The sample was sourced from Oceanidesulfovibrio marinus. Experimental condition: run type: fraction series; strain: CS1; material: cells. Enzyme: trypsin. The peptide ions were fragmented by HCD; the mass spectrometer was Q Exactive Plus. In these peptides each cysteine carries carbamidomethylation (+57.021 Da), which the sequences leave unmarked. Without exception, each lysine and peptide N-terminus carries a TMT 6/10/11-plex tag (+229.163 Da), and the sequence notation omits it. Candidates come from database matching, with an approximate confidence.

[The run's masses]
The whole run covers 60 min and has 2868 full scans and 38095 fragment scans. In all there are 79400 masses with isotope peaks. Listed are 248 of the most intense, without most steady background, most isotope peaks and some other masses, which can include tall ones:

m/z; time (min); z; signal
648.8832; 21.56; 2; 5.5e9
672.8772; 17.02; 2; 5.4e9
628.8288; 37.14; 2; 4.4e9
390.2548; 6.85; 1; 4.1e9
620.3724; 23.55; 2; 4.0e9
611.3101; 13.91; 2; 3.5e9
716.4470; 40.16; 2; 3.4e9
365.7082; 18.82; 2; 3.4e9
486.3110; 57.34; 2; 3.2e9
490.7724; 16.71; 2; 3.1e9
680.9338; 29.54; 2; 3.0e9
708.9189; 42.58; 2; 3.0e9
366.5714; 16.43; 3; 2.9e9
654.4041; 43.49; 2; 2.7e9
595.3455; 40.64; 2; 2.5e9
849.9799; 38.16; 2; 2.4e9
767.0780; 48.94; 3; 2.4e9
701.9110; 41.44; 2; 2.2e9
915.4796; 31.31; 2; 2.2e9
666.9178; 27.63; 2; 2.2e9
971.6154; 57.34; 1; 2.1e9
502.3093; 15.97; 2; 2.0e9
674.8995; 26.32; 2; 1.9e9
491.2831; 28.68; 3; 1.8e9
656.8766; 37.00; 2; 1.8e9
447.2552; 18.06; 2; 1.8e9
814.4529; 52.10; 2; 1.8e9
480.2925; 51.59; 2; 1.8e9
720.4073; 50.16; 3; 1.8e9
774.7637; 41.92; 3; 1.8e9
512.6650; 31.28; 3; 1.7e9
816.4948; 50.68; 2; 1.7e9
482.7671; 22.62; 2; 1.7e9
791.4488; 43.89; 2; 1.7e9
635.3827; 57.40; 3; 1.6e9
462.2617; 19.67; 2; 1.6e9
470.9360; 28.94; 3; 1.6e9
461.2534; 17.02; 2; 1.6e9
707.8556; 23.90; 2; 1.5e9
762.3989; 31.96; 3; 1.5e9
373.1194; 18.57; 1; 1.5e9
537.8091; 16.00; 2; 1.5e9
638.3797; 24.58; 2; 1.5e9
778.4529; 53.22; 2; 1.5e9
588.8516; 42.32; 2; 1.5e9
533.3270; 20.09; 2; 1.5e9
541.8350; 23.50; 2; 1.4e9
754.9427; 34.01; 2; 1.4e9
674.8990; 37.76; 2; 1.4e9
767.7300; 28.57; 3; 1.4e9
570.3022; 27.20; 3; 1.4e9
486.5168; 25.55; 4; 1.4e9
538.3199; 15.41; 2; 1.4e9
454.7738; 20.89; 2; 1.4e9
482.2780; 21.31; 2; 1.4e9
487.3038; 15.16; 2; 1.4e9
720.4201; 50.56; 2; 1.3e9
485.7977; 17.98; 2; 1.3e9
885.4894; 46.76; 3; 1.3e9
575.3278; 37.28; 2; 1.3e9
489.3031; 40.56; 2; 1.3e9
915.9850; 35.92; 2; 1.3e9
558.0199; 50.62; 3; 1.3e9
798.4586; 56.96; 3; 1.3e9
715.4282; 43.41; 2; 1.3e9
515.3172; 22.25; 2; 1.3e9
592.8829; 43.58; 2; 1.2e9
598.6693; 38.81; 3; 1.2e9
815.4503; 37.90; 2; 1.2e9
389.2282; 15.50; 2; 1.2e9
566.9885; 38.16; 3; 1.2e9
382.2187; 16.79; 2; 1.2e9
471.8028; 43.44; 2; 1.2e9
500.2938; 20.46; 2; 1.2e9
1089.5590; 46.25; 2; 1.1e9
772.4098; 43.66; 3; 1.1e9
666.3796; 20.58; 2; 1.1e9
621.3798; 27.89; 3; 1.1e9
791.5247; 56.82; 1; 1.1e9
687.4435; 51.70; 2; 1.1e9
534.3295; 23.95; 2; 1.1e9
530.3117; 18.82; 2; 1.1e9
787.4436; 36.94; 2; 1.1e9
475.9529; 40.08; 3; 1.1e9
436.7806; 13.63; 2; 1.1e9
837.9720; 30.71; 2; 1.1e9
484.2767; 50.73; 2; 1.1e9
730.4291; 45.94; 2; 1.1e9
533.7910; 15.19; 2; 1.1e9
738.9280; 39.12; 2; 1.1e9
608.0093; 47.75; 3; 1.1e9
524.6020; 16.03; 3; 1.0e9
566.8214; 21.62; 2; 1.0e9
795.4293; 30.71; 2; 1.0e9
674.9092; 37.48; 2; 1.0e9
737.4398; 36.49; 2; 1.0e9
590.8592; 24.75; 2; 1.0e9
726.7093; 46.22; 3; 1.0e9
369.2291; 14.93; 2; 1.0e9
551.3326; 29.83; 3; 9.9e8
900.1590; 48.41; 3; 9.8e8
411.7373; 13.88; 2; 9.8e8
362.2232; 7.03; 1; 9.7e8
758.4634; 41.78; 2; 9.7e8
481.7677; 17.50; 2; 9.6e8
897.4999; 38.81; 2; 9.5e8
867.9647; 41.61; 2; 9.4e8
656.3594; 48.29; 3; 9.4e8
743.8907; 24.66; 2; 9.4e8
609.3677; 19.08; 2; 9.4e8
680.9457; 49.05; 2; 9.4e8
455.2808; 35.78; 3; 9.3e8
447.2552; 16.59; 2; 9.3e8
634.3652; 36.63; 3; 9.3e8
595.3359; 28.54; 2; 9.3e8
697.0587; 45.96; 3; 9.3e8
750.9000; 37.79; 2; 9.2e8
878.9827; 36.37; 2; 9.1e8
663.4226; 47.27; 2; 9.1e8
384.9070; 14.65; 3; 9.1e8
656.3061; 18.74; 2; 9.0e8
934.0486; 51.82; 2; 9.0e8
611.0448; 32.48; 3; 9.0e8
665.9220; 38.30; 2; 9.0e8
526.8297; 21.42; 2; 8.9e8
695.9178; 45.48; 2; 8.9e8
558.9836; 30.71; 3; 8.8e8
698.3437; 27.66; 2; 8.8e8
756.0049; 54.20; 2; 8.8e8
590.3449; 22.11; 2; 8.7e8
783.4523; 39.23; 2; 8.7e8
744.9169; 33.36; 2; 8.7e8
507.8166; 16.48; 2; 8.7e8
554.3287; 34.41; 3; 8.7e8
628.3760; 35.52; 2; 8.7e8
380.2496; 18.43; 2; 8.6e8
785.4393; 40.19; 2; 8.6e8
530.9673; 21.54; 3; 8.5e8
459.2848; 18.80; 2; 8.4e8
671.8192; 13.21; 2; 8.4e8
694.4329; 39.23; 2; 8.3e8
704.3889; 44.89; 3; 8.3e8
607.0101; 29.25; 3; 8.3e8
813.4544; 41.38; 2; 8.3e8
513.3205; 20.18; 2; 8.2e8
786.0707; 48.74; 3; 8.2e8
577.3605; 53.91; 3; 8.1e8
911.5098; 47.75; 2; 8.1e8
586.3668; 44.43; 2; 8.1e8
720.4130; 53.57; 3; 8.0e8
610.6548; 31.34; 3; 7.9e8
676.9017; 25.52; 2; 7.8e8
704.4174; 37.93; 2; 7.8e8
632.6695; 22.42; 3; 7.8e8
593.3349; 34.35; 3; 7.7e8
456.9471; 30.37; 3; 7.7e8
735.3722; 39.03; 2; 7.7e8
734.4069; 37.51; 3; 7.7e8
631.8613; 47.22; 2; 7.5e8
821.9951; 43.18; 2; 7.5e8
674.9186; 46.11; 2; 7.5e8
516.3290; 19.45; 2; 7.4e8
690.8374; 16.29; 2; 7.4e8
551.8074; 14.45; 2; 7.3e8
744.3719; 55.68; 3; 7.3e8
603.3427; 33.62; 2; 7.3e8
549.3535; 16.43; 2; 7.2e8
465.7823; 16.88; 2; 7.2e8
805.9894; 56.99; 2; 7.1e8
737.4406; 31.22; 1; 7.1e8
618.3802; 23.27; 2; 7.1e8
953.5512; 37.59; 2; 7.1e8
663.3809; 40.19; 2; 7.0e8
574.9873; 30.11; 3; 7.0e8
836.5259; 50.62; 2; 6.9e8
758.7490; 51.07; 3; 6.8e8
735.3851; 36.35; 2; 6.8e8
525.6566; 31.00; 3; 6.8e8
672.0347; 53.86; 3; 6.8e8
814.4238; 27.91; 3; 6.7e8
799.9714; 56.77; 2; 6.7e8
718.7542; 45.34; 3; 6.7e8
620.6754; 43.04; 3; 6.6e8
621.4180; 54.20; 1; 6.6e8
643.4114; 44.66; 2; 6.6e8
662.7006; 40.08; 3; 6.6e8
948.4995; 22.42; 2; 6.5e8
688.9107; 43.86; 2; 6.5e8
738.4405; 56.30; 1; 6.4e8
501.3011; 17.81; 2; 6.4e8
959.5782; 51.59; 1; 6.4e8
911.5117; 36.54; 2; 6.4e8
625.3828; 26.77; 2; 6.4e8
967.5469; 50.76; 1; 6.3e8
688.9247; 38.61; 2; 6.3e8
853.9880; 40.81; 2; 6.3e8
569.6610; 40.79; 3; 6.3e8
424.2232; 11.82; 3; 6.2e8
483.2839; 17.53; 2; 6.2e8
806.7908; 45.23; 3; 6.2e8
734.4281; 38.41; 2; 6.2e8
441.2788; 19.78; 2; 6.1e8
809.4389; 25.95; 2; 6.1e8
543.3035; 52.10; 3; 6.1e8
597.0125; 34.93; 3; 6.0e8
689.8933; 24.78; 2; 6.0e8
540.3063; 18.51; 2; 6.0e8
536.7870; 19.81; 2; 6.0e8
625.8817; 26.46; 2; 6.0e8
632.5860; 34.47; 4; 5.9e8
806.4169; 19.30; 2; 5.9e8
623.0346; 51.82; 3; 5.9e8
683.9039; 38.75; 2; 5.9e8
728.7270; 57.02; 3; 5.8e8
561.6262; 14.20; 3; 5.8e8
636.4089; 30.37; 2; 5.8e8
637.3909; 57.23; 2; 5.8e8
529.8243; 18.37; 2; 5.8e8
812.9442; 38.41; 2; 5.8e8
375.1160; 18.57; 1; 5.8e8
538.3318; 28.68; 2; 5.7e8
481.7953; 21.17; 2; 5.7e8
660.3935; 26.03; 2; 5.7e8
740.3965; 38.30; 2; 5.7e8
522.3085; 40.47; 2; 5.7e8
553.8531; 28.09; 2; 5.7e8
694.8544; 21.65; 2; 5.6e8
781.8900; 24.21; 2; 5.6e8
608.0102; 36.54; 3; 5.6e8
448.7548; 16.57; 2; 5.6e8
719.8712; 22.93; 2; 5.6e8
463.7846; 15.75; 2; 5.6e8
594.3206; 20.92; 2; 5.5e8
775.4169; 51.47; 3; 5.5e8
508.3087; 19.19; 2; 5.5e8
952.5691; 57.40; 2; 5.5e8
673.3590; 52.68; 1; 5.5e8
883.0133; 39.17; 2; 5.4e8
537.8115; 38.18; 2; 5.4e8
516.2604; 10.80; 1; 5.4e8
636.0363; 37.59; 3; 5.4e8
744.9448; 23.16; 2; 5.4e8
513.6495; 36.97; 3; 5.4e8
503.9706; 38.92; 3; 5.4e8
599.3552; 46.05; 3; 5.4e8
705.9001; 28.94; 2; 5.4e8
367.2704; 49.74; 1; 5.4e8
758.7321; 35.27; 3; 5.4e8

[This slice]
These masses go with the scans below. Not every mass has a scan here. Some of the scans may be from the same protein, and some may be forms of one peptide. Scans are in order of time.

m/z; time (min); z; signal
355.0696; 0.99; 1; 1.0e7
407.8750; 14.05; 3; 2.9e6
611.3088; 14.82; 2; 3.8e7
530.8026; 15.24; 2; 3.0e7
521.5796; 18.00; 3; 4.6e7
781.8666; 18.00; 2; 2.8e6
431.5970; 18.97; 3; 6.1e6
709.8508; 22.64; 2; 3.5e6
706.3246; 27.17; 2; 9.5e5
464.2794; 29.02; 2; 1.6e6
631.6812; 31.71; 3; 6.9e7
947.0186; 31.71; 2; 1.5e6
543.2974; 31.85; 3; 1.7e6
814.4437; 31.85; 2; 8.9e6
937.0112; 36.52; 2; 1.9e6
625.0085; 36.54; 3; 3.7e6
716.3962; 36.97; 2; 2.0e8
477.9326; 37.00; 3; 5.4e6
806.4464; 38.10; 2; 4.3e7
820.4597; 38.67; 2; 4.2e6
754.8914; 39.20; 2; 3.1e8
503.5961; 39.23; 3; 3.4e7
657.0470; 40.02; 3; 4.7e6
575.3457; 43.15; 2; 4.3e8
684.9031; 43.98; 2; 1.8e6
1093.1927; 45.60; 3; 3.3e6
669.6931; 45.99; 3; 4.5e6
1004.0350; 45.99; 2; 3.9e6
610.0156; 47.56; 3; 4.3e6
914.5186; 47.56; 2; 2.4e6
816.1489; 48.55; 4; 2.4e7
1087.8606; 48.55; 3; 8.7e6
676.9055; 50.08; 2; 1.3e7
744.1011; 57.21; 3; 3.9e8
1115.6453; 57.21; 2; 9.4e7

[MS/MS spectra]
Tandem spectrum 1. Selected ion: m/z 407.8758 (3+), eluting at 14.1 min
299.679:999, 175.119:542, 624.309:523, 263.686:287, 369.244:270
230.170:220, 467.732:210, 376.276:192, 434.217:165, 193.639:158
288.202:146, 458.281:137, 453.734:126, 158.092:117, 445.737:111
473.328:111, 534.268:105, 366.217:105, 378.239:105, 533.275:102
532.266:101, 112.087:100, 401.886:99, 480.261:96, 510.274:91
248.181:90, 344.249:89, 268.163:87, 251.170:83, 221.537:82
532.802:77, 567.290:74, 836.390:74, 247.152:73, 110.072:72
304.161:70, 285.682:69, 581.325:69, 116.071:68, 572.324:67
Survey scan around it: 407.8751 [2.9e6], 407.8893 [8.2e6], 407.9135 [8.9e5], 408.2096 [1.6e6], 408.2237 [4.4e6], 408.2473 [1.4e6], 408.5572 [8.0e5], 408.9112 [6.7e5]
Shortlist:
1. IDNSECVR	fairly confident, 95%
Matched peaks: 175.119: y1; 230.170: cleaved tag; 434.217: y3; 458.281: b2; 158.092: y1-17; 112.087: Imm-R-17; 572.324: b3

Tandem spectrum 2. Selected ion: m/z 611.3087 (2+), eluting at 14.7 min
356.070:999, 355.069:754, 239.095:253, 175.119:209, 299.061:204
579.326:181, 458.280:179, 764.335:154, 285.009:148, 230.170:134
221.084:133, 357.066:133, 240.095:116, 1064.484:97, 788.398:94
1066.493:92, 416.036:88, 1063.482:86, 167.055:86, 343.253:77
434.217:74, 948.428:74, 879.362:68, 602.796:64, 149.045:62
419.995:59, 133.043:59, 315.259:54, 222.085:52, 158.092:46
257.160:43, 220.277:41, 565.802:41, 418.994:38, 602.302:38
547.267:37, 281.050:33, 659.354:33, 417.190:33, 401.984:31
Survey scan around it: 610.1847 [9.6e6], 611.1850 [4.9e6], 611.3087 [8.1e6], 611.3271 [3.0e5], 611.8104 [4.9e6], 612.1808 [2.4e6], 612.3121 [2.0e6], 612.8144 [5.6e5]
The same neutral mass as scan 1, in a different charge state. The peaks in common include that scan's b2, y1 and y3.
Shortlist:
1. IDNSECVR	confident, 99%
Matched peaks: 175.119: y1; 458.280: b2; 764.335: y6; 230.170: cleaved tag; 788.398: b5; 343.253: b1; 434.217: y3; 948.428: b6; 879.362: y7; 602.796: precursor-17^2; 133.043: Imm-C(cam); 315.259: a1; 158.092: y1-17; 257.160: y2-17; 602.302: precursor-18^2; 659.354: b4; 417.190: y3-17

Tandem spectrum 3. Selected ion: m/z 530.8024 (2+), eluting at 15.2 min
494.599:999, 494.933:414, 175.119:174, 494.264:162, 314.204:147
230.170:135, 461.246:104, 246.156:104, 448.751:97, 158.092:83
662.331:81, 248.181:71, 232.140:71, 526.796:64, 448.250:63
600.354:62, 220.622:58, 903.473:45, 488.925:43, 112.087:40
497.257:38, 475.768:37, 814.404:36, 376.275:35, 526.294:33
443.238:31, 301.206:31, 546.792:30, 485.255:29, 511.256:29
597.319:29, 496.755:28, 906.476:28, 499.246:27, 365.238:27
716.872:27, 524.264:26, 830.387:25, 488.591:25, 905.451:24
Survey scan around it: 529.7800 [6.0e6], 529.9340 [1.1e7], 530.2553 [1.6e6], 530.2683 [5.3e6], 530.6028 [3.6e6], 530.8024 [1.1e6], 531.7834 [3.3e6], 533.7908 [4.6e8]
Shortlist:
1. ALADAASGR	confident, 99%
Matched peaks: 175.119: y1; 230.170: cleaved tag; 461.246: y5; 158.092: y1-17; 232.140: y2; 600.354: b4; 112.087: Imm-R-17; 443.238: y5-18; 301.206: b1

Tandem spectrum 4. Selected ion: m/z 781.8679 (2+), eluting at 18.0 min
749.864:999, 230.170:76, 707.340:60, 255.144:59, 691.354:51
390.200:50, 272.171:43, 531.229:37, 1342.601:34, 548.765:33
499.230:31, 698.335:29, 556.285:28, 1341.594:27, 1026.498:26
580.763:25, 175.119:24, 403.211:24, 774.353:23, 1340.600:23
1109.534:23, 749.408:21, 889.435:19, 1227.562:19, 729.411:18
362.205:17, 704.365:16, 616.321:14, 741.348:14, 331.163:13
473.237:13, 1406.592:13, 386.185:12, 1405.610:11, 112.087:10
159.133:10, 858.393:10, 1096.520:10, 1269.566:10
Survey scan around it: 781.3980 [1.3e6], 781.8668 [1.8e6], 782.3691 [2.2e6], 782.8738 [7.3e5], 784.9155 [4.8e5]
Shortlist:
1. CM[Oxidation]HCINVMPR	confident, 99%
Matched peaks: 749.864: precursor-64^2; 230.170: cleaved tag; 255.144: y2-17; 390.200: b1; 272.171: y2; 531.229: b6^2; 1026.498: y8; 580.763: b7^2; 175.119: y1; 403.211: y3; 1109.534: y9-64; 889.435: y7; 1227.562: b8-64; 729.411: y6; 362.205: a1; 616.321: y5; 473.237: b2-64; 386.185: y3-17; 112.087: Imm-R-17; 1096.520: b7-64

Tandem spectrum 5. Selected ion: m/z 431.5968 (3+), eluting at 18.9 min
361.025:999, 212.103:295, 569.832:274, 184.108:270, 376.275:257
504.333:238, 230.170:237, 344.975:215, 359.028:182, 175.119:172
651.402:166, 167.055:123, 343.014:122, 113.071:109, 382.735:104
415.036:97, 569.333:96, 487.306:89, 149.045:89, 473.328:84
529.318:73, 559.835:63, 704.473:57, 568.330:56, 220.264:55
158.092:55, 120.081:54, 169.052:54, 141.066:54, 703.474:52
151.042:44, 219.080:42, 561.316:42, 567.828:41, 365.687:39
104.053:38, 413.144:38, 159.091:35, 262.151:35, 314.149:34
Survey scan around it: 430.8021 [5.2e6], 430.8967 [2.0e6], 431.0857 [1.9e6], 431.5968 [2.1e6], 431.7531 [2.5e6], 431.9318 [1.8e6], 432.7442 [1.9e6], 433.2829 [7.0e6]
Shortlist:
1. LGETMKR	leaning, 80%
Matched peaks: 230.170: cleaved tag; 175.119: y1; 382.735: y4^2; 529.318: b3; 559.835: b6^2; 158.092: y1-17; 104.053: Imm-M

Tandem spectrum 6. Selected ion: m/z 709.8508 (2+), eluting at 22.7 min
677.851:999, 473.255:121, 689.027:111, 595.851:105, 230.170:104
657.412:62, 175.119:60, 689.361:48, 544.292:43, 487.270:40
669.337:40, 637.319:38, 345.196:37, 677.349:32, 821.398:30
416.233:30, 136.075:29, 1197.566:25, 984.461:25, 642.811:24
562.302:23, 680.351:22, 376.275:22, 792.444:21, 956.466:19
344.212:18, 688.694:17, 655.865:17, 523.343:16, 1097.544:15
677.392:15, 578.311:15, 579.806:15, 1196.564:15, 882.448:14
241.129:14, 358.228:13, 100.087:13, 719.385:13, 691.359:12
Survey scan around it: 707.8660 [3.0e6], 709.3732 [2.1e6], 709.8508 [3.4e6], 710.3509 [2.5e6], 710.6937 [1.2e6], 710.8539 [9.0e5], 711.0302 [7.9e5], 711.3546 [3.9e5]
Shortlist:
1. NEYGQYLM[Oxidation]R	fairly confident, 90%
Matched peaks: 677.851: precursor-64^2; 473.255: b2; 230.170: cleaved tag; 175.119: y1; 821.398: b5; 136.075: Imm-Y; 984.461: b6; 956.466: a6; 344.212: b1; 1097.544: b7; 882.448: y7-64; 719.385: y6-64

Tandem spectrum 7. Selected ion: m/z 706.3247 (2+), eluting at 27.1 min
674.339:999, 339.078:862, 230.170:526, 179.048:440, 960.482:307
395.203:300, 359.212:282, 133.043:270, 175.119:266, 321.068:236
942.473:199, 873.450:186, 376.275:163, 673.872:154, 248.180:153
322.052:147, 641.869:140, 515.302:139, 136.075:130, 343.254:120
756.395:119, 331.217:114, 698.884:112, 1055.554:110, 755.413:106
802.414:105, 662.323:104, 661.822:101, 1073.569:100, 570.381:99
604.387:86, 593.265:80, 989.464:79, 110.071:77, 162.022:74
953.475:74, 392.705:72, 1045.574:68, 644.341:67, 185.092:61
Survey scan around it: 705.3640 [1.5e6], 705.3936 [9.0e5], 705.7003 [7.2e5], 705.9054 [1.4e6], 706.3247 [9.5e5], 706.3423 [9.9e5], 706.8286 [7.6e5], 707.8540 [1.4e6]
Shortlist:
1. IGDETGASICC	confident, 99%
Matched peaks: 339.078: y2; 230.170: cleaved tag; 179.048: y1; 960.482: b8; 133.043: Imm-C(cam); 321.068: y2-18; 942.473: b8-18; 873.450: b7; 515.302: b3; 343.254: b1; 1055.554: b9-18; 802.414: b6; 1073.569: b9; 1045.574: a9; 644.341: b4

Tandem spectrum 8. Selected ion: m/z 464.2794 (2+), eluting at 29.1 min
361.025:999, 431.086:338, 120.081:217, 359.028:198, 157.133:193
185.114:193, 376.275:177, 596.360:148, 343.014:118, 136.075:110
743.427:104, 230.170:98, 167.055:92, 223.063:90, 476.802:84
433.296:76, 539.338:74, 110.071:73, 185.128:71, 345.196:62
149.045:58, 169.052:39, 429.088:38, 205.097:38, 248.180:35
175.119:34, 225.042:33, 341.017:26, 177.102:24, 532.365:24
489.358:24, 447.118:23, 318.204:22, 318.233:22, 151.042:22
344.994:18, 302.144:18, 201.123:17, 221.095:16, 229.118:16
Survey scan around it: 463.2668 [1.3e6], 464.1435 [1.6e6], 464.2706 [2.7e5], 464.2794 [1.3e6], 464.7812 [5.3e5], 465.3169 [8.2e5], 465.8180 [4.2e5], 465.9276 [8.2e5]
Shortlist: unidentified

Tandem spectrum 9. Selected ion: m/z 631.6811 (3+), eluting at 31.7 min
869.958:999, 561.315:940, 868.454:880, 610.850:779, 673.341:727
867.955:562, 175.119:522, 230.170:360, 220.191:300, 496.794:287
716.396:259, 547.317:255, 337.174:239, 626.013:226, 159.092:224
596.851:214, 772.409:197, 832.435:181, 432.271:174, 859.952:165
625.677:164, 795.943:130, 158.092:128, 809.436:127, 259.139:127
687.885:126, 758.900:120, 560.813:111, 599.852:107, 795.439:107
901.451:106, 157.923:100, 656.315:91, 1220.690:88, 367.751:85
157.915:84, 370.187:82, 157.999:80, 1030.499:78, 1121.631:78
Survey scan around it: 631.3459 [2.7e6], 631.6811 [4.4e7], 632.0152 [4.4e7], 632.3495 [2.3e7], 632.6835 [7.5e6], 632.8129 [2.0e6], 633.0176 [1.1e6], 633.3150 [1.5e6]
Shortlist:
1. FKEEEVPGGWTR	confident, 99%
Matched peaks: 561.315: b5^2; 610.850: b6^2; 673.341: y6; 175.119: y1; 230.170: cleaved tag; 496.794: b4^2; 716.396: b9^2; 337.174: y6^2; 626.013: precursor-18^3 M+1; 159.092: Imm-W; 772.409: y7; 432.271: b3^2; 859.952: b11^2; 625.677: precursor-18^3; 158.092: y1-17; 809.436: b10^2; 259.139: y2-17; 687.885: b8^2; 758.900: y11^2; 901.451: y8; 656.315: y6-17; 1220.690: b6; 367.751: b2^2; 1030.499: y9; 1121.631: b5

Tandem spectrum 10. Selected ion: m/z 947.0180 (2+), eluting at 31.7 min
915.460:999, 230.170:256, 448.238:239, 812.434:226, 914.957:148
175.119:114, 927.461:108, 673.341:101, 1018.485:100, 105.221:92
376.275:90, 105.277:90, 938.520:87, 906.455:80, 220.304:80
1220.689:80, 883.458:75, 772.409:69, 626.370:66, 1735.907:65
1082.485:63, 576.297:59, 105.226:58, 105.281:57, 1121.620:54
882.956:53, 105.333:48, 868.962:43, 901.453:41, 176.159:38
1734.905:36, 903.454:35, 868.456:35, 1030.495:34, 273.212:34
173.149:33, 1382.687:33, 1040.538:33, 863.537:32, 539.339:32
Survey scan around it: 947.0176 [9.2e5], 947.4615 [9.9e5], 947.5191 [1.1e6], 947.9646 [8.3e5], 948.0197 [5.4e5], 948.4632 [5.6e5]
The same neutral mass as scan 9, at another charge and at about the same time. Shared peaks include scan 9's b5, b6, y1, y6, y7, y8 and y9.
Shortlist:
1. FKEEEVPGGWTR	confident, 99%
Matched peaks: 230.170: cleaved tag; 175.119: y1; 673.341: y6; 1220.689: b6; 772.409: y7; 1121.620: b5; 901.453: y8; 1030.495: y9; 863.537: b3

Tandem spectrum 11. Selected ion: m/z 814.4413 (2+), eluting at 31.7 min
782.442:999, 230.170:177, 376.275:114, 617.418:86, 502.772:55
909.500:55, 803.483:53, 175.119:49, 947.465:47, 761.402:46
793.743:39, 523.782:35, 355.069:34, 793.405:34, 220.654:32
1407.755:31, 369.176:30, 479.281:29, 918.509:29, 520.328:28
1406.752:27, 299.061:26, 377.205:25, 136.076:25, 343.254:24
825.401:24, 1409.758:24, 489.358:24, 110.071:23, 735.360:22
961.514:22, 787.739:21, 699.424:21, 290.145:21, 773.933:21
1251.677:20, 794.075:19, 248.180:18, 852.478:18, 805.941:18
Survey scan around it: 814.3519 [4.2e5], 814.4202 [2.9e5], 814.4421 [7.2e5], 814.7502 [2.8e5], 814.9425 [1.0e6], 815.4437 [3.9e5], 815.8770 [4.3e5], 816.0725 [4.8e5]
Shortlist:
1. M[Oxidation]GYIDADQLK	confident, 99%
Matched peaks: 782.442: precursor-64^2; 230.170: cleaved tag; 376.275: y1; 617.418: y3; 803.483: y5; 947.465: b7-64; 761.402: b5-64; 918.509: y6; 377.205: b1; 136.076: Imm-Y; 825.401: b5; 489.358: y2; 1251.677: y9

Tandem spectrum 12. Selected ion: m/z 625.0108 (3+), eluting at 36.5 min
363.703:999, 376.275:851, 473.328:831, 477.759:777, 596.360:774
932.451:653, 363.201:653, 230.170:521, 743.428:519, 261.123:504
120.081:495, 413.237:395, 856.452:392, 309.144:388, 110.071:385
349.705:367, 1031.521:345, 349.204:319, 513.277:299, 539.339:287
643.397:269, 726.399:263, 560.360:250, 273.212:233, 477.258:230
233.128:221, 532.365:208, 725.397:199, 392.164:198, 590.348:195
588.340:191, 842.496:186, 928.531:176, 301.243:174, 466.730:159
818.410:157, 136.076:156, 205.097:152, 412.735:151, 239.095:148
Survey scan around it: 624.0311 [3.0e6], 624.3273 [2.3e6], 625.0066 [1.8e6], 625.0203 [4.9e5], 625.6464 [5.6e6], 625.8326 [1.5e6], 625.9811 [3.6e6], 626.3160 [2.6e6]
Shortlist:
1. AAETTDGGVVFGYK	confident, 99%
Matched peaks: 363.703: y4-17^2; 376.275: y1; 596.360: y3; 932.451: b8; 230.170: cleaved tag; 743.428: y4; 120.081: Imm-F; 413.237: y5-17^2; 1031.521: b9; 539.339: y2; 726.399: y4-17; 273.212: a1; 842.496: y5; 818.410: b6; 136.076: Imm-Y; 205.097: int(FG)

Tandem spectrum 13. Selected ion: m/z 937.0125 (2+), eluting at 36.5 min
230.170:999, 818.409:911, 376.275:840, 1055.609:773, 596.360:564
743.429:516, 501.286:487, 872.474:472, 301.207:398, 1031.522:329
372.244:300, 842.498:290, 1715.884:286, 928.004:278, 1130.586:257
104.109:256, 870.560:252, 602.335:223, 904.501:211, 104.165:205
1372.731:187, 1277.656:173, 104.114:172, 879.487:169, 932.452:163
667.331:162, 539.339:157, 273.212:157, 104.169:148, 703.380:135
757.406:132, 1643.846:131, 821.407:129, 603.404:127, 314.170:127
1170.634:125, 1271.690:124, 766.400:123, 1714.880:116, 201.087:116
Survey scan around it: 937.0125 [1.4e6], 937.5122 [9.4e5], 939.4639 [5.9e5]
The same neutral mass as scan 12, in a different charge state and at about the same time. The peaks in common include that scan's b6, b8, b9, y1, y2, y3, y4 and y5.
Shortlist:
1. AAETTDGGVVFGYK	confident, 99%
Matched peaks: 230.170: cleaved tag; 818.409: b6; 376.275: y1; 1055.609: y8; 596.360: y3; 743.429: y4; 501.286: b3; 301.207: b1; 1031.522: b9; 372.244: b2; 842.498: y5; 928.004: precursor-18^2; 1130.586: b10; 602.335: b4; 1372.731: y11; 1277.656: b11; 932.452: b8; 539.339: y2; 273.212: a1; 703.380: b5; 1170.634: y9; 1271.690: y10; 201.087: int(AE)

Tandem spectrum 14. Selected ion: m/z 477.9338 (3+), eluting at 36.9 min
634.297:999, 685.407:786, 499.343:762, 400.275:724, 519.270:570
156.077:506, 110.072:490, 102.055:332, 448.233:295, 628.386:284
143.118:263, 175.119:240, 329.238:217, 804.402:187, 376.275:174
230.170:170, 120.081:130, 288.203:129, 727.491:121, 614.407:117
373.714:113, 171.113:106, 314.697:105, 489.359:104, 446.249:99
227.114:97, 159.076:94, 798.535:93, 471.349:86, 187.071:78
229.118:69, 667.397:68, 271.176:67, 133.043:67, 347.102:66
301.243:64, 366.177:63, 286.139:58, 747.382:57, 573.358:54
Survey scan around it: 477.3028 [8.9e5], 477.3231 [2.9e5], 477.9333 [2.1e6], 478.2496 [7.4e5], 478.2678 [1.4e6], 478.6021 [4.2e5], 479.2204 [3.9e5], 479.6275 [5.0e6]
Shortlist:
1. VAVEGLDACLR	confident, 99%
Matched peaks: 634.297: y5; 685.407: b5; 499.343: b3; 400.275: b2; 519.270: y4; 102.055: Imm-E; 448.233: y3; 628.386: b4; 143.118: int(AV-28); 175.119: y1; 329.238: b1; 804.402: y7; 230.170: cleaved tag; 288.203: y2; 171.113: int(AV); 159.076: int(EG-28); 471.349: a3; 187.071: int(EG); 229.118: int(VE); 667.397: b5-18; 271.176: y2-17; 133.043: Imm-C(cam); 347.102: int(DAC); 301.243: a1; 286.139: int(VEG); 747.382: y6

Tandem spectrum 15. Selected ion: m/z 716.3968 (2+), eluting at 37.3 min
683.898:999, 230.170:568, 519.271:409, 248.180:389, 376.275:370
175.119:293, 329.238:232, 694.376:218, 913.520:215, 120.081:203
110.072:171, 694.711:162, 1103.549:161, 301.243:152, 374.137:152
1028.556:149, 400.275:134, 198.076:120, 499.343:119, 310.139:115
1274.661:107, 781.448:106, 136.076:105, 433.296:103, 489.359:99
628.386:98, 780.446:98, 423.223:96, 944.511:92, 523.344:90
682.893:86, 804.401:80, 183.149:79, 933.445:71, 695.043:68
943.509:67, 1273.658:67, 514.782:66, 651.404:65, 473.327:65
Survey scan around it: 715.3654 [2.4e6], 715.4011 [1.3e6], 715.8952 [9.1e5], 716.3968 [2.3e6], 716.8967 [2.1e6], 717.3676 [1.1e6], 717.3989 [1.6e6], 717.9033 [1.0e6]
The same neutral mass as scan 14, in a different charge state and at about the same time. Recurring here: that scan's b1, b2, b3, b4, y1, y4 and y7.
Shortlist:
1. VAVEGLDACLR	confident, 99%
Matched peaks: 230.170: cleaved tag; 519.271: y4; 175.119: y1; 329.238: b1; 913.520: b7; 1103.549: y10; 301.243: a1; 400.275: b2; 499.343: b3; 628.386: b4; 804.401: y7; 933.445: y8

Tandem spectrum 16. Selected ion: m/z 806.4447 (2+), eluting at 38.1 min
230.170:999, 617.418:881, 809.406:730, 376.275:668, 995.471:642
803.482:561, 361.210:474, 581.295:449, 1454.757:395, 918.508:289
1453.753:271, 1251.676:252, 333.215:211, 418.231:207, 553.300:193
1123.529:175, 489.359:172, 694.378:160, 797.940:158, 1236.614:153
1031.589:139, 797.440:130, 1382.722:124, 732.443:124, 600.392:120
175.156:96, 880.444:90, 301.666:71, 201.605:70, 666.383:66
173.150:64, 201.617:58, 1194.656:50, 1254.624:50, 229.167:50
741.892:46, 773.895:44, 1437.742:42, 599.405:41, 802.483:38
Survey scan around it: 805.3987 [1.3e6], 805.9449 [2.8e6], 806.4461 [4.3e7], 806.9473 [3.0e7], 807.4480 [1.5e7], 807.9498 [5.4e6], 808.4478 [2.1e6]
Compared with scan 11, this peptide measures about 15.99 Da lighter. Recurring here: that scan's y1, y2, y3, y5, y6 and y9. Shifted by that mass: that scan's b1 to 361.210, b5 to 809.406.
Shortlist:
1. MGYIDADQLK	confident, 99%
Matched peaks: 230.170: cleaved tag; 617.418: y3; 809.406: b5; 376.275: y1; 995.471: b7; 803.482: y5; 361.210: b1; 581.295: b3; 918.508: y6; 1251.676: y9; 333.215: a1; 418.231: b2; 553.300: a3; 1123.529: b8; 489.359: y2; 694.378: b4; 797.940: precursor-18^2 M+1; 1236.614: b9; 1031.589: y7; 797.440: precursor-18^2; 732.443: y4; 600.392: y3-17; 880.444: b6; 666.383: a4; 1194.656: y8; 599.405: y3-18

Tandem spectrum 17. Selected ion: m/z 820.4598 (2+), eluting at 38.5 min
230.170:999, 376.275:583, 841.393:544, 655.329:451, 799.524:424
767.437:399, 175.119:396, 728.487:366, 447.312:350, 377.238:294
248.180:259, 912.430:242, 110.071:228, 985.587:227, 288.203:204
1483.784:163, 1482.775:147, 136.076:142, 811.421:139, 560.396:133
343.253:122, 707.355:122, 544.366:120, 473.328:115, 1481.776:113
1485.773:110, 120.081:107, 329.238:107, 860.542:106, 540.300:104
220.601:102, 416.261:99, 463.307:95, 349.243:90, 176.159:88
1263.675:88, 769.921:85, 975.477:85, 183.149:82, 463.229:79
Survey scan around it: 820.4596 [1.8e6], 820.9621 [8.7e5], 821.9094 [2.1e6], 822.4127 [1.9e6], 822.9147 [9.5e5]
Shortlist:
1. FYDADAPAIAK	confident, 99%
Matched peaks: 230.170: cleaved tag; 376.275: y1; 841.393: b5; 655.329: b3; 799.524: y6; 728.487: y5; 447.312: y2; 377.238: b1; 912.430: b6; 985.587: y8; 136.076: Imm-Y; 560.396: y3; 120.081: Imm-F; 540.300: b2; 349.243: a1; 1263.675: y10

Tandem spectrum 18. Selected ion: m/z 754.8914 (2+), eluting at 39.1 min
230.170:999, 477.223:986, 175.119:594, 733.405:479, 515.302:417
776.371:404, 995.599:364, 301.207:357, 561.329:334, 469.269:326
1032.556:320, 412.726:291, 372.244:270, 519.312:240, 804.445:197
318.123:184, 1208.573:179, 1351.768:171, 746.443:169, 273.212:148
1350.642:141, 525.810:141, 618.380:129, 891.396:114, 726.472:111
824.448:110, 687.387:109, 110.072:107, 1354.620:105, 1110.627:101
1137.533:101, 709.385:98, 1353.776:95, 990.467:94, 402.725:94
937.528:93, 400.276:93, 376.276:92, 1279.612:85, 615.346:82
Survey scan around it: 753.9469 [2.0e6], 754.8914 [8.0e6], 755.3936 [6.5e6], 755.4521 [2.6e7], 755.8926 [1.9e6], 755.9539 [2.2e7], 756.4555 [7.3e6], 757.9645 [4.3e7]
Shortlist:
1. AAFVDAIDAACR	confident, 99%
Matched peaks: 230.170: cleaved tag; 477.223: y4; 175.119: y1; 733.405: b5; 776.371: y7; 301.207: b1; 1032.556: b8; 372.244: b2; 519.312: b3; 804.445: b6; 318.123: y2-17; 1208.573: y11; 273.212: a1; 618.380: b4; 891.396: y8; 1137.533: y10; 990.467: y9

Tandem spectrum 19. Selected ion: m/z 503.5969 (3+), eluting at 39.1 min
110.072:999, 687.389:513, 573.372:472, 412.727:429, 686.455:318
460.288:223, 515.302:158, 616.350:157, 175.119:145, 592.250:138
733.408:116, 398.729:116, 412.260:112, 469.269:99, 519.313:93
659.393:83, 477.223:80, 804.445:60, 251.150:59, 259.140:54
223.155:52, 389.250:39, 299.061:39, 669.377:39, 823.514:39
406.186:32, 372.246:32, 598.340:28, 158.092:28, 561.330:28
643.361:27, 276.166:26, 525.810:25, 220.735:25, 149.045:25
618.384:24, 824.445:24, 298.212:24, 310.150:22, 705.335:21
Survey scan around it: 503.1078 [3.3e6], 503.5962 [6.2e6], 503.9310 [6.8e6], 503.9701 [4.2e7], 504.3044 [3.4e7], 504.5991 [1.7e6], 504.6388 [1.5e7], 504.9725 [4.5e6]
The same neutral mass as scan 18, in a different charge state and at about the same time. Recurring here: scan 18's b2, b3, b4, b5, b6, y1 and y4.
Shortlist:
1. AAFVDAIDAACR	confident, 99%
Matched peaks: 175.119: y1; 592.250: y5; 733.408: b5; 519.313: b3; 477.223: y4; 804.445: b6; 406.186: y3; 372.246: b2; 158.092: y1-17; 618.384: b4; 705.335: y6

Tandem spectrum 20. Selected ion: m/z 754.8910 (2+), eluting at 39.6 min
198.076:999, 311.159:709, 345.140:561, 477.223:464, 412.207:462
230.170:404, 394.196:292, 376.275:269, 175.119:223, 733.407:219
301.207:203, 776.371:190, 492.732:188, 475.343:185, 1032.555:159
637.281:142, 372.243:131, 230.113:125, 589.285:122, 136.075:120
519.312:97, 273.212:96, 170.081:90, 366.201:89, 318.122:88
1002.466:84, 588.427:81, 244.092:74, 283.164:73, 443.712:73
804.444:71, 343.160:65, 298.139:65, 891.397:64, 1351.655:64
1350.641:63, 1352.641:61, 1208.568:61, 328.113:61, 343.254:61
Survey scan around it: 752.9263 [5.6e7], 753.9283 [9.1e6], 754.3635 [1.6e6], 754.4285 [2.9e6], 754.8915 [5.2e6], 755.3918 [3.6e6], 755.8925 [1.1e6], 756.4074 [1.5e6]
The same precursor as scan 18. Recurring here: scan 18's b5, b6, b8, y1, y4, y7, y8 and y11.
Shortlist:
1. AAFVDAIDAACR	confident, 99%
Matched peaks: 477.223: y4; 230.170: cleaved tag; 175.119: y1; 733.407: b5; 301.207: b1; 776.371: y7; 1032.555: b8; 372.243: b2; 519.312: b3; 273.212: a1; 318.122: y2-17; 804.444: b6; 891.397: y8; 1208.568: y11

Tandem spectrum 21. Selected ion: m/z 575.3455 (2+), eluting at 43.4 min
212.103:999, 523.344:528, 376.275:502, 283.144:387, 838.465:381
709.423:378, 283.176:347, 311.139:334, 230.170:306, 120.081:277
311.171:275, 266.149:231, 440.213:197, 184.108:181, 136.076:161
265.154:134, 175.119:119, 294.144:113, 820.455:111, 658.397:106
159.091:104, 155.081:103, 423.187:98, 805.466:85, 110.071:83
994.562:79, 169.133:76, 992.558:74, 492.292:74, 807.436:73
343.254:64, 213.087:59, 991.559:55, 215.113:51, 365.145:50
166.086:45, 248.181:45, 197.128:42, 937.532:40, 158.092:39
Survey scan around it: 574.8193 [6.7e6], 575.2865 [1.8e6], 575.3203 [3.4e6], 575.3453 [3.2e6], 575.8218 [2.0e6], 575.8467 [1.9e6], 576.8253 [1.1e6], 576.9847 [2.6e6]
Shortlist:
1. LSVEFLGR	confident, 99%
Matched peaks: 230.170: cleaved tag; 120.081: Imm-F; 311.171: y5^2; 175.119: y1; 658.397: b4; 805.466: b5; 492.292: y4; 807.436: y7; 343.254: b1; 215.113: y2-17; 158.092: y1-17

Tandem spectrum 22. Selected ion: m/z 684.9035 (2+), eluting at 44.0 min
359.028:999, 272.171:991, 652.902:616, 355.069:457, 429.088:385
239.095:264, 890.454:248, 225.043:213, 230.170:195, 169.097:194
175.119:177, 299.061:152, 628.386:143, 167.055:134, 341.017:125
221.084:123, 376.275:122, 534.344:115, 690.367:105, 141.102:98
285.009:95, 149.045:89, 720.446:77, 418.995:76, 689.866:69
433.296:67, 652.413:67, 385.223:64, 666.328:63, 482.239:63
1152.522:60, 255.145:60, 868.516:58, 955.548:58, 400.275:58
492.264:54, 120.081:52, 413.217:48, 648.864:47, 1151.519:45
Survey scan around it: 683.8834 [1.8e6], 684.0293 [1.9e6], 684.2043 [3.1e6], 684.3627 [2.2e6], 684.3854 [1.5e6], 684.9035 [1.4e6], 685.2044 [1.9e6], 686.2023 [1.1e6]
Shortlist:
1. FDGLAM[Oxidation]LK	fairly confident, 90%
Matched peaks: 652.902: precursor-64^2; 230.170: cleaved tag; 376.275: y1; 492.264: b2; 120.081: Imm-F

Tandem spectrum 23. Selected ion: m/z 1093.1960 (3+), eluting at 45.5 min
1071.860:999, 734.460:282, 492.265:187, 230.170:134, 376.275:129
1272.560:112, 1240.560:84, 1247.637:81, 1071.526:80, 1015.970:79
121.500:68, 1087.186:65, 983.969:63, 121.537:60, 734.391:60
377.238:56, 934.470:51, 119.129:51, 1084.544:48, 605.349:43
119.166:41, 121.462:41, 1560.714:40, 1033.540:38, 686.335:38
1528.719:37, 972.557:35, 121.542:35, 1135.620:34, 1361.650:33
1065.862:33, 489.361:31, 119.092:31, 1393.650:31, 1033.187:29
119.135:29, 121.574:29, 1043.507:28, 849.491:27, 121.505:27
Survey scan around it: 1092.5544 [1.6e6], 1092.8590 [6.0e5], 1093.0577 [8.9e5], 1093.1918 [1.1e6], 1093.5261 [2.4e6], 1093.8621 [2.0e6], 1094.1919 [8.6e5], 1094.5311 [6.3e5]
Shortlist:
1. FDIEAEVVDRCPTSCM[Oxidation]SWDGSTLK	fairly confident, 90%
Matched peaks: 1071.860: precursor-64^3; 734.460: y5; 492.265: b2; 230.170: cleaved tag; 376.275: y1; 1272.560: b19^2; 1247.637: b9; 1015.970: y15^2; 1087.186: precursor-18^3; 983.969: y15-64^2; 734.391: b4; 377.238: b1; 934.470: b6; 605.349: b3; 1033.540: b7; 1361.650: y22-64^2; 489.361: y2; 1393.650: y22^2; 849.491: y6

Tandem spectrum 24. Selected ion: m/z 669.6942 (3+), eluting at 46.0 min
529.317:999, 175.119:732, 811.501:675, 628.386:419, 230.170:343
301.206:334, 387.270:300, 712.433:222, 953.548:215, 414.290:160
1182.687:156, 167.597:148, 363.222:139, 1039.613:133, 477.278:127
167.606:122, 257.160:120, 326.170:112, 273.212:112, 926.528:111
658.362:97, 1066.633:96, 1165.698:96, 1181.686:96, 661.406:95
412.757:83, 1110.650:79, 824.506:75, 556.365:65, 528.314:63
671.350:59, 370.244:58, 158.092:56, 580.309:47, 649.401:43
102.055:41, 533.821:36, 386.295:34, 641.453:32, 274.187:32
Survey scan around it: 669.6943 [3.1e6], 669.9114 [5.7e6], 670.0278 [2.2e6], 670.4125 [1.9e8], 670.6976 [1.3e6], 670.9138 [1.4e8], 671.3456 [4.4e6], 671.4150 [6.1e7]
Shortlist:
1. GELEITDLNNVYLER	fairly confident, 90%
Matched peaks: 529.317: b3; 175.119: y1; 230.170: cleaved tag; 658.362: b4; 158.092: y1-17; 580.309: y4; 102.055: Imm-E
Probable second peptide in the scan: ALDVPVELVR [z=2] - 274.187: y2; 387.270: y3; 414.290: b2; 628.386: b4; 712.433: y6; 811.501: y7; 824.506: b6; 926.528: y8; 953.548: b7; 1039.613: y9; 1066.633: b8; 1165.698: b9

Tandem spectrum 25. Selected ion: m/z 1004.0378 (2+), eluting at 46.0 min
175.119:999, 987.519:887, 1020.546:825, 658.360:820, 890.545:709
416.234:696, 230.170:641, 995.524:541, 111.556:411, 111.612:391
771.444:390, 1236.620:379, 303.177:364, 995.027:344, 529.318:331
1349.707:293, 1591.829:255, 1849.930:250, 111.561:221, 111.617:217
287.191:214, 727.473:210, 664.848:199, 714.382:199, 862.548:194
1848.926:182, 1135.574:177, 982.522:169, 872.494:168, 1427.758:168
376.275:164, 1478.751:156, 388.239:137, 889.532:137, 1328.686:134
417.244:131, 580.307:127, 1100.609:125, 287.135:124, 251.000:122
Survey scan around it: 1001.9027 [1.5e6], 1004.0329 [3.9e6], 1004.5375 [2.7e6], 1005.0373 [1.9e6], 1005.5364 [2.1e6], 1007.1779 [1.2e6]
Same neutral mass as scan 24, in a different charge state and at about the same time. Shared peaks include that scan's b3, b4, y1 and y4.
Shortlist:
1. GELEITDLNNVYLER	confident, 99%
Matched peaks: 175.119: y1; 987.519: b7; 1020.546: y8; 658.360: b4; 416.234: b2; 230.170: cleaved tag; 995.524: precursor-17^2; 771.444: b5; 1236.620: y10; 995.027: precursor-18^2; 529.318: b3; 1349.707: y11; 1591.829: y13; 287.191: b1; 1135.574: y9; 872.494: b6; 1427.758: b11; 1478.751: y12; 388.239: a2; 1328.686: b10; 417.244: y3; 580.307: y4; 1100.609: b8; 287.135: y2-17

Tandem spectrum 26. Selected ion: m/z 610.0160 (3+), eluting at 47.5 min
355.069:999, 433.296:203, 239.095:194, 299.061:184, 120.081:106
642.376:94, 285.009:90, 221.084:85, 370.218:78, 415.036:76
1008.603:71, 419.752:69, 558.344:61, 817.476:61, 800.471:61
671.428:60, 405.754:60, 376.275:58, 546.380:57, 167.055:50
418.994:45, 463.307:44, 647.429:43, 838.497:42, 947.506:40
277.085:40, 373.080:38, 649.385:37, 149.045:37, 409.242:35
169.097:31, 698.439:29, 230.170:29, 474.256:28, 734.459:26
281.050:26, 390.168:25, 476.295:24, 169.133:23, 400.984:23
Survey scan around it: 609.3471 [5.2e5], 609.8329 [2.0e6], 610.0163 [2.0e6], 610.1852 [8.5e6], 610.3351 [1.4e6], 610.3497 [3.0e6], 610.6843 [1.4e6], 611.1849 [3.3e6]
Shortlist:
1. QTVLEM[Oxidation]FSTLGK	confident, 99%
Matched peaks: 433.296: y2; 120.081: Imm-F; 558.344: b3; 800.471: b5; 671.428: b4; 376.275: y1; 546.380: y3; 647.429: y4; 947.506: b6; 230.170: cleaved tag; 734.459: y5; 390.168: int(LEM[Oxidation])

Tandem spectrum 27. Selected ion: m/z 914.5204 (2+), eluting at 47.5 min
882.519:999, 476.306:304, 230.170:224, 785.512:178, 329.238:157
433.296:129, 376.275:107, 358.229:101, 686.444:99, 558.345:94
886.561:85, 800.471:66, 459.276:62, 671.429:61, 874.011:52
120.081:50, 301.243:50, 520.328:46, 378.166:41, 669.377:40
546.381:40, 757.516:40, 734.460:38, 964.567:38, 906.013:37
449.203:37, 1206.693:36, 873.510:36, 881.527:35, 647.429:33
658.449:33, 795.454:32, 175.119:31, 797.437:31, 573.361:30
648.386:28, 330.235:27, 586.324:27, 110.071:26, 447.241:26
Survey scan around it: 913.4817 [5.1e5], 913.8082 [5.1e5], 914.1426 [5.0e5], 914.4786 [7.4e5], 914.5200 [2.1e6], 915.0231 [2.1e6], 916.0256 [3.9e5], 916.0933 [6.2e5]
Same neutral mass as scan 26, in a different charge state and at about the same time. The peaks in common include that scan's b3, b4, b5, y1, y2, y3, y4 and y5.
Shortlist:
1. QTVLEM[Oxidation]FSTLGK	confident, 99%
Matched peaks: 882.519: precursor-64^2; 230.170: cleaved tag; 433.296: y2; 376.275: y1; 358.229: b1; 558.345: b3; 800.471: b5; 459.276: b2; 671.429: b4; 120.081: Imm-F; 546.381: y3; 734.460: y5; 964.567: y7-64; 1206.693: y9-64; 881.527: y6; 647.429: y4; 330.235: a1

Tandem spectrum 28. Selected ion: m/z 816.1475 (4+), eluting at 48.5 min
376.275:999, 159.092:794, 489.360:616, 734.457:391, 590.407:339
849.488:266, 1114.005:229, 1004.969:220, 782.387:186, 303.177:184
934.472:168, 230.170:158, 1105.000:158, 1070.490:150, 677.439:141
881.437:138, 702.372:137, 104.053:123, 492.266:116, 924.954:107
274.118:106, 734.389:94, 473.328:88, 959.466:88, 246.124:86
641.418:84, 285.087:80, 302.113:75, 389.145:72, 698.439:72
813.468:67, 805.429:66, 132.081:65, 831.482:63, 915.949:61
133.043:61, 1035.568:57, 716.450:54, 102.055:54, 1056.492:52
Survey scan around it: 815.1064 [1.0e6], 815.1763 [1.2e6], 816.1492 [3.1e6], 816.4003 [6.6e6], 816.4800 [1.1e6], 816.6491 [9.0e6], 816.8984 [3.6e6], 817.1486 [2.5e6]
Relative to scan 23, the neutral mass is about 16.01 Da lighter. The peaks in common include that scan's b2, b4, b6, y1, y2, y5 and y6.
Shortlist:
1. FDIEAEVVDRCPTSCMSWDGSTLK	confident, 99%
Matched peaks: 376.275: y1; 159.092: Imm-W; 489.360: y2; 734.457: y5; 590.407: y3; 849.488: y6; 1114.005: b17^2; 1004.969: b15^2; 782.387: b11^2; 934.472: b6; 230.170: cleaved tag; 1105.000: b17-18^2; 1070.490: b16^2; 677.439: y4; 881.437: b13^2; 702.372: b10^2; 104.053: Imm-M; 492.266: b2; 924.954: b14^2; 274.118: int(SW); 734.389: b4; 246.124: int(SW-28); 302.113: int(WD); 389.145: int(SWD); 805.429: b5; 831.482: y6-18; 915.949: b14-18^2; 133.043: Imm-C(cam); 1035.568: y7; 716.450: y5-18; 102.055: Imm-E

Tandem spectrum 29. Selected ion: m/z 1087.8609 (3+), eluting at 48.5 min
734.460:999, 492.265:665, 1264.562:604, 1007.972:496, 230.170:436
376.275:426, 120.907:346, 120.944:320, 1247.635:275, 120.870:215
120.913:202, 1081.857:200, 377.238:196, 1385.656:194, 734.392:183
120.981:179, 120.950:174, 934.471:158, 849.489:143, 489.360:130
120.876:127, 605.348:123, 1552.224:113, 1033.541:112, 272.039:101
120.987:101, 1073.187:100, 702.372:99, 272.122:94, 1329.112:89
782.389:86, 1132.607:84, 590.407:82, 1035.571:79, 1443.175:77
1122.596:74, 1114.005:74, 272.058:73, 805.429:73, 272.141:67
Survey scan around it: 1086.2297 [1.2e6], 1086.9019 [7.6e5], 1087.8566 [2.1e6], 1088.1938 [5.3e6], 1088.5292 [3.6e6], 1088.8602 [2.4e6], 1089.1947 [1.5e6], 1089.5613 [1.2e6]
Same neutral mass as scan 28, in a different charge state and at about the same time. Recurring here: scan 28's b11^2, b17^2, y1, y2, y3, y5, y6 and y7.
Shortlist:
1. FDIEAEVVDRCPTSCMSWDGSTLK	confident, 99%
Matched peaks: 734.460: y5; 492.265: b2; 1264.562: b19^2; 1007.972: y15^2; 230.170: cleaved tag; 376.275: y1; 1247.635: b9; 1081.857: precursor-18^3; 377.238: b1; 1385.656: y22^2; 734.392: b4; 934.471: b6; 849.489: y6; 489.360: y2; 605.348: b3; 1033.541: b7; 702.372: b10^2; 1329.112: y21^2; 782.389: b11^2; 1132.607: b8; 590.407: y3; 1035.571: y7; 1443.175: y23^2; 1122.596: y8; 1114.005: b17^2; 805.429: b5

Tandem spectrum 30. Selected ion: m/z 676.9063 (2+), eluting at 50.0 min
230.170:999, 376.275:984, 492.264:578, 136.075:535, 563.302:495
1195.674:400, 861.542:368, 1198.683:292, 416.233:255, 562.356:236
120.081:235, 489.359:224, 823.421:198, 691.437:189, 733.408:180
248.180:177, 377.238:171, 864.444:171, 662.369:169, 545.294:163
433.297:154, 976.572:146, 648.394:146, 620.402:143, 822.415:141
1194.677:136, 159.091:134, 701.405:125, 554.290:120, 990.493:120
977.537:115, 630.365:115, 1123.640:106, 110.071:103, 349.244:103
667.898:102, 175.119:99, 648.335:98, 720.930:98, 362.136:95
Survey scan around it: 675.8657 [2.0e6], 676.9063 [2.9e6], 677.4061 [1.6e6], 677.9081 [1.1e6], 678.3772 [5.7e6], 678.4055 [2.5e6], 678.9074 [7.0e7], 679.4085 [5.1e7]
Shortlist:
1. FDGLAMLK	confident, 99%
Matched peaks: 230.170: cleaved tag; 376.275: y1; 492.264: b2; 861.542: y6; 120.081: Imm-F; 489.359: y2; 691.437: y4; 733.408: b5; 377.238: b1; 864.444: b6; 662.369: b4; 976.572: y7; 620.402: y3; 977.537: b7; 349.244: a1; 667.898: precursor-18^2

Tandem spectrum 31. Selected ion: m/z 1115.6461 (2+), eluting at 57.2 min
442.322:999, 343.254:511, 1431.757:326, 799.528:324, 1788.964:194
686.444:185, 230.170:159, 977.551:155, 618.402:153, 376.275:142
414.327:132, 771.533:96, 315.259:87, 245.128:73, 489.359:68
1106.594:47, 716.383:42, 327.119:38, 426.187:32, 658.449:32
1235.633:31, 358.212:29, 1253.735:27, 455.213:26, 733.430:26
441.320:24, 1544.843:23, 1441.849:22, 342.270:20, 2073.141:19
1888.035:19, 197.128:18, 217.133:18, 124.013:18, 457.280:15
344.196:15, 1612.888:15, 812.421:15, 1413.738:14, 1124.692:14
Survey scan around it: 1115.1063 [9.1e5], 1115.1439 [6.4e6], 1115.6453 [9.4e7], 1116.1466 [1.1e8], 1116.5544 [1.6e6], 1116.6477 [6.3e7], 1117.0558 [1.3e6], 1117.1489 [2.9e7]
Shortlist:
1. LVPFIPVEEPFDEIK	confident, 99%
Matched peaks: 442.322: b2; 343.254: b1; 1431.757: y10; 799.528: b5; 1788.964: y13; 686.444: b4; 230.170: cleaved tag; 977.551: y6; 618.402: y3; 376.275: y1; 414.327: a2; 771.533: a5; 315.259: a1; 245.128: int(PF); 489.359: y2; 1106.594: y7; 716.383: y10^2; 658.449: a4; 1235.633: y8; 358.212: int(PFI); 1253.735: b9; 455.213: int(PVEE); 733.430: y4; 1544.843: y11; 1888.035: y14; 197.128: int(VP); 217.133: int(PF-28); 457.280: int(VPFI); 344.196: int(VPF); 1612.888: b12; 1413.738: y10-18; 1124.692: b8

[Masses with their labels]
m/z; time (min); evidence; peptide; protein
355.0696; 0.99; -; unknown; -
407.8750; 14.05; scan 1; IDNSECVR; dsrA
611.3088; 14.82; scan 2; IDNSECVR; dsrA
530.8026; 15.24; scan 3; ALADAASGR; Solute-binding protein family 3/N-terminal domain-containing protein (A0ABX6NF66)
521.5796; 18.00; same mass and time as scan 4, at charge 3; CM[Oxidation]HCINVMPR; dsrA
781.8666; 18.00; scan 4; CM[Oxidation]HCINVMPR; dsrA
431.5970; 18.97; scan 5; LGETMKR (uncertain); dsrA, if the peptide is right
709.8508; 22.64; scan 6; NEYGQYLM[Oxidation]R; rfbA
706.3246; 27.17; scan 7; IGDETGASICC; dsrA
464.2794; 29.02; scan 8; unknown; -
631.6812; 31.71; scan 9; FKEEEVPGGWTR; dsrA
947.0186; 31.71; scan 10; FKEEEVPGGWTR; dsrA
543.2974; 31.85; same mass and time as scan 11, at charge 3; M[Oxidation]GYIDADQLK; rfbA
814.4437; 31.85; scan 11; M[Oxidation]GYIDADQLK; rfbA
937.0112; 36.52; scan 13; AAETTDGGVVFGYK; rfbA
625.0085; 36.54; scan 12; AAETTDGGVVFGYK; rfbA
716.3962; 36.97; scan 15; VAVEGLDACLR; rfbA
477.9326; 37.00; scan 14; VAVEGLDACLR; rfbA
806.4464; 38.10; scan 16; MGYIDADQLK; rfbA
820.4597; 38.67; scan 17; FYDADAPAIAK; rfbA
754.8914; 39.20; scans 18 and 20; AAFVDAIDAACR; proC
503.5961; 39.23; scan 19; AAFVDAIDAACR; proC
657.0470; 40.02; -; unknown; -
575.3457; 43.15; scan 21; LSVEFLGR; rfbA
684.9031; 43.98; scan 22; FDGLAM[Oxidation]LK; Solute-binding protein family 3/N-terminal domain-containing protein (A0ABX6NF66)
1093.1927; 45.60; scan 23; FDIEAEVVDRCPTSCM[Oxidation]SWDGSTLK; dsrA
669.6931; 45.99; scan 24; GELEITDLNNVYLER; rfbA
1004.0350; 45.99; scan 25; GELEITDLNNVYLER; rfbA
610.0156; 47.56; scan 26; QTVLEM[Oxidation]FSTLGK; proC
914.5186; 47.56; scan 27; QTVLEM[Oxidation]FSTLGK; proC
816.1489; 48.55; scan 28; FDIEAEVVDRCPTSCMSWDGSTLK; dsrA
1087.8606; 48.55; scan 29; FDIEAEVVDRCPTSCMSWDGSTLK; dsrA
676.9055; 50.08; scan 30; FDGLAMLK; Solute-binding protein family 3/N-terminal domain-containing protein (A0ABX6NF66)
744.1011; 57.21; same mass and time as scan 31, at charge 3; LVPFIPVEEPFDEIK; dsrA
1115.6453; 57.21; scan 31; LVPFIPVEEPFDEIK; dsrA

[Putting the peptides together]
- Scans 1, 2, 4, 7, 9, 10, 23, 28, 29 and 31: 6 peptides of Dissimilatory-type sulfite reductase subunit alpha (dsrA, A0A6P1ZMT0). These scans cover residues 274-315, 319-329, 345-359 and 415-426 of its 437 residues. Scan 5 may belong here too.
- Scans 3, 22 and 30: 2 peptides of Solute-binding protein family 3/N-terminal domain-containing protein (E8L03_10025, A0ABX6NF66). These scans cover residues 59-67 and 165-172 of its 233 residues.
- Scans 6, 11, 12, 13, 14, 15, 16, 17, 21, 24 and 25: 7 peptides of Glucose-1-phosphate thymidylyltransferase (rfbA, A0A6P1ZM82). These scans cover residues 123-136, 175-185, 193-207, 210-217, 258-267 and 276-295 of its 295 residues.
- Scans 18, 19, 20, 26 and 27: 2 peptides of Pyrroline-5-carboxylate reductase (proC, A0A6P1ZEE9). These scans cover residues 143-154 and 248-259 of its 266 residues.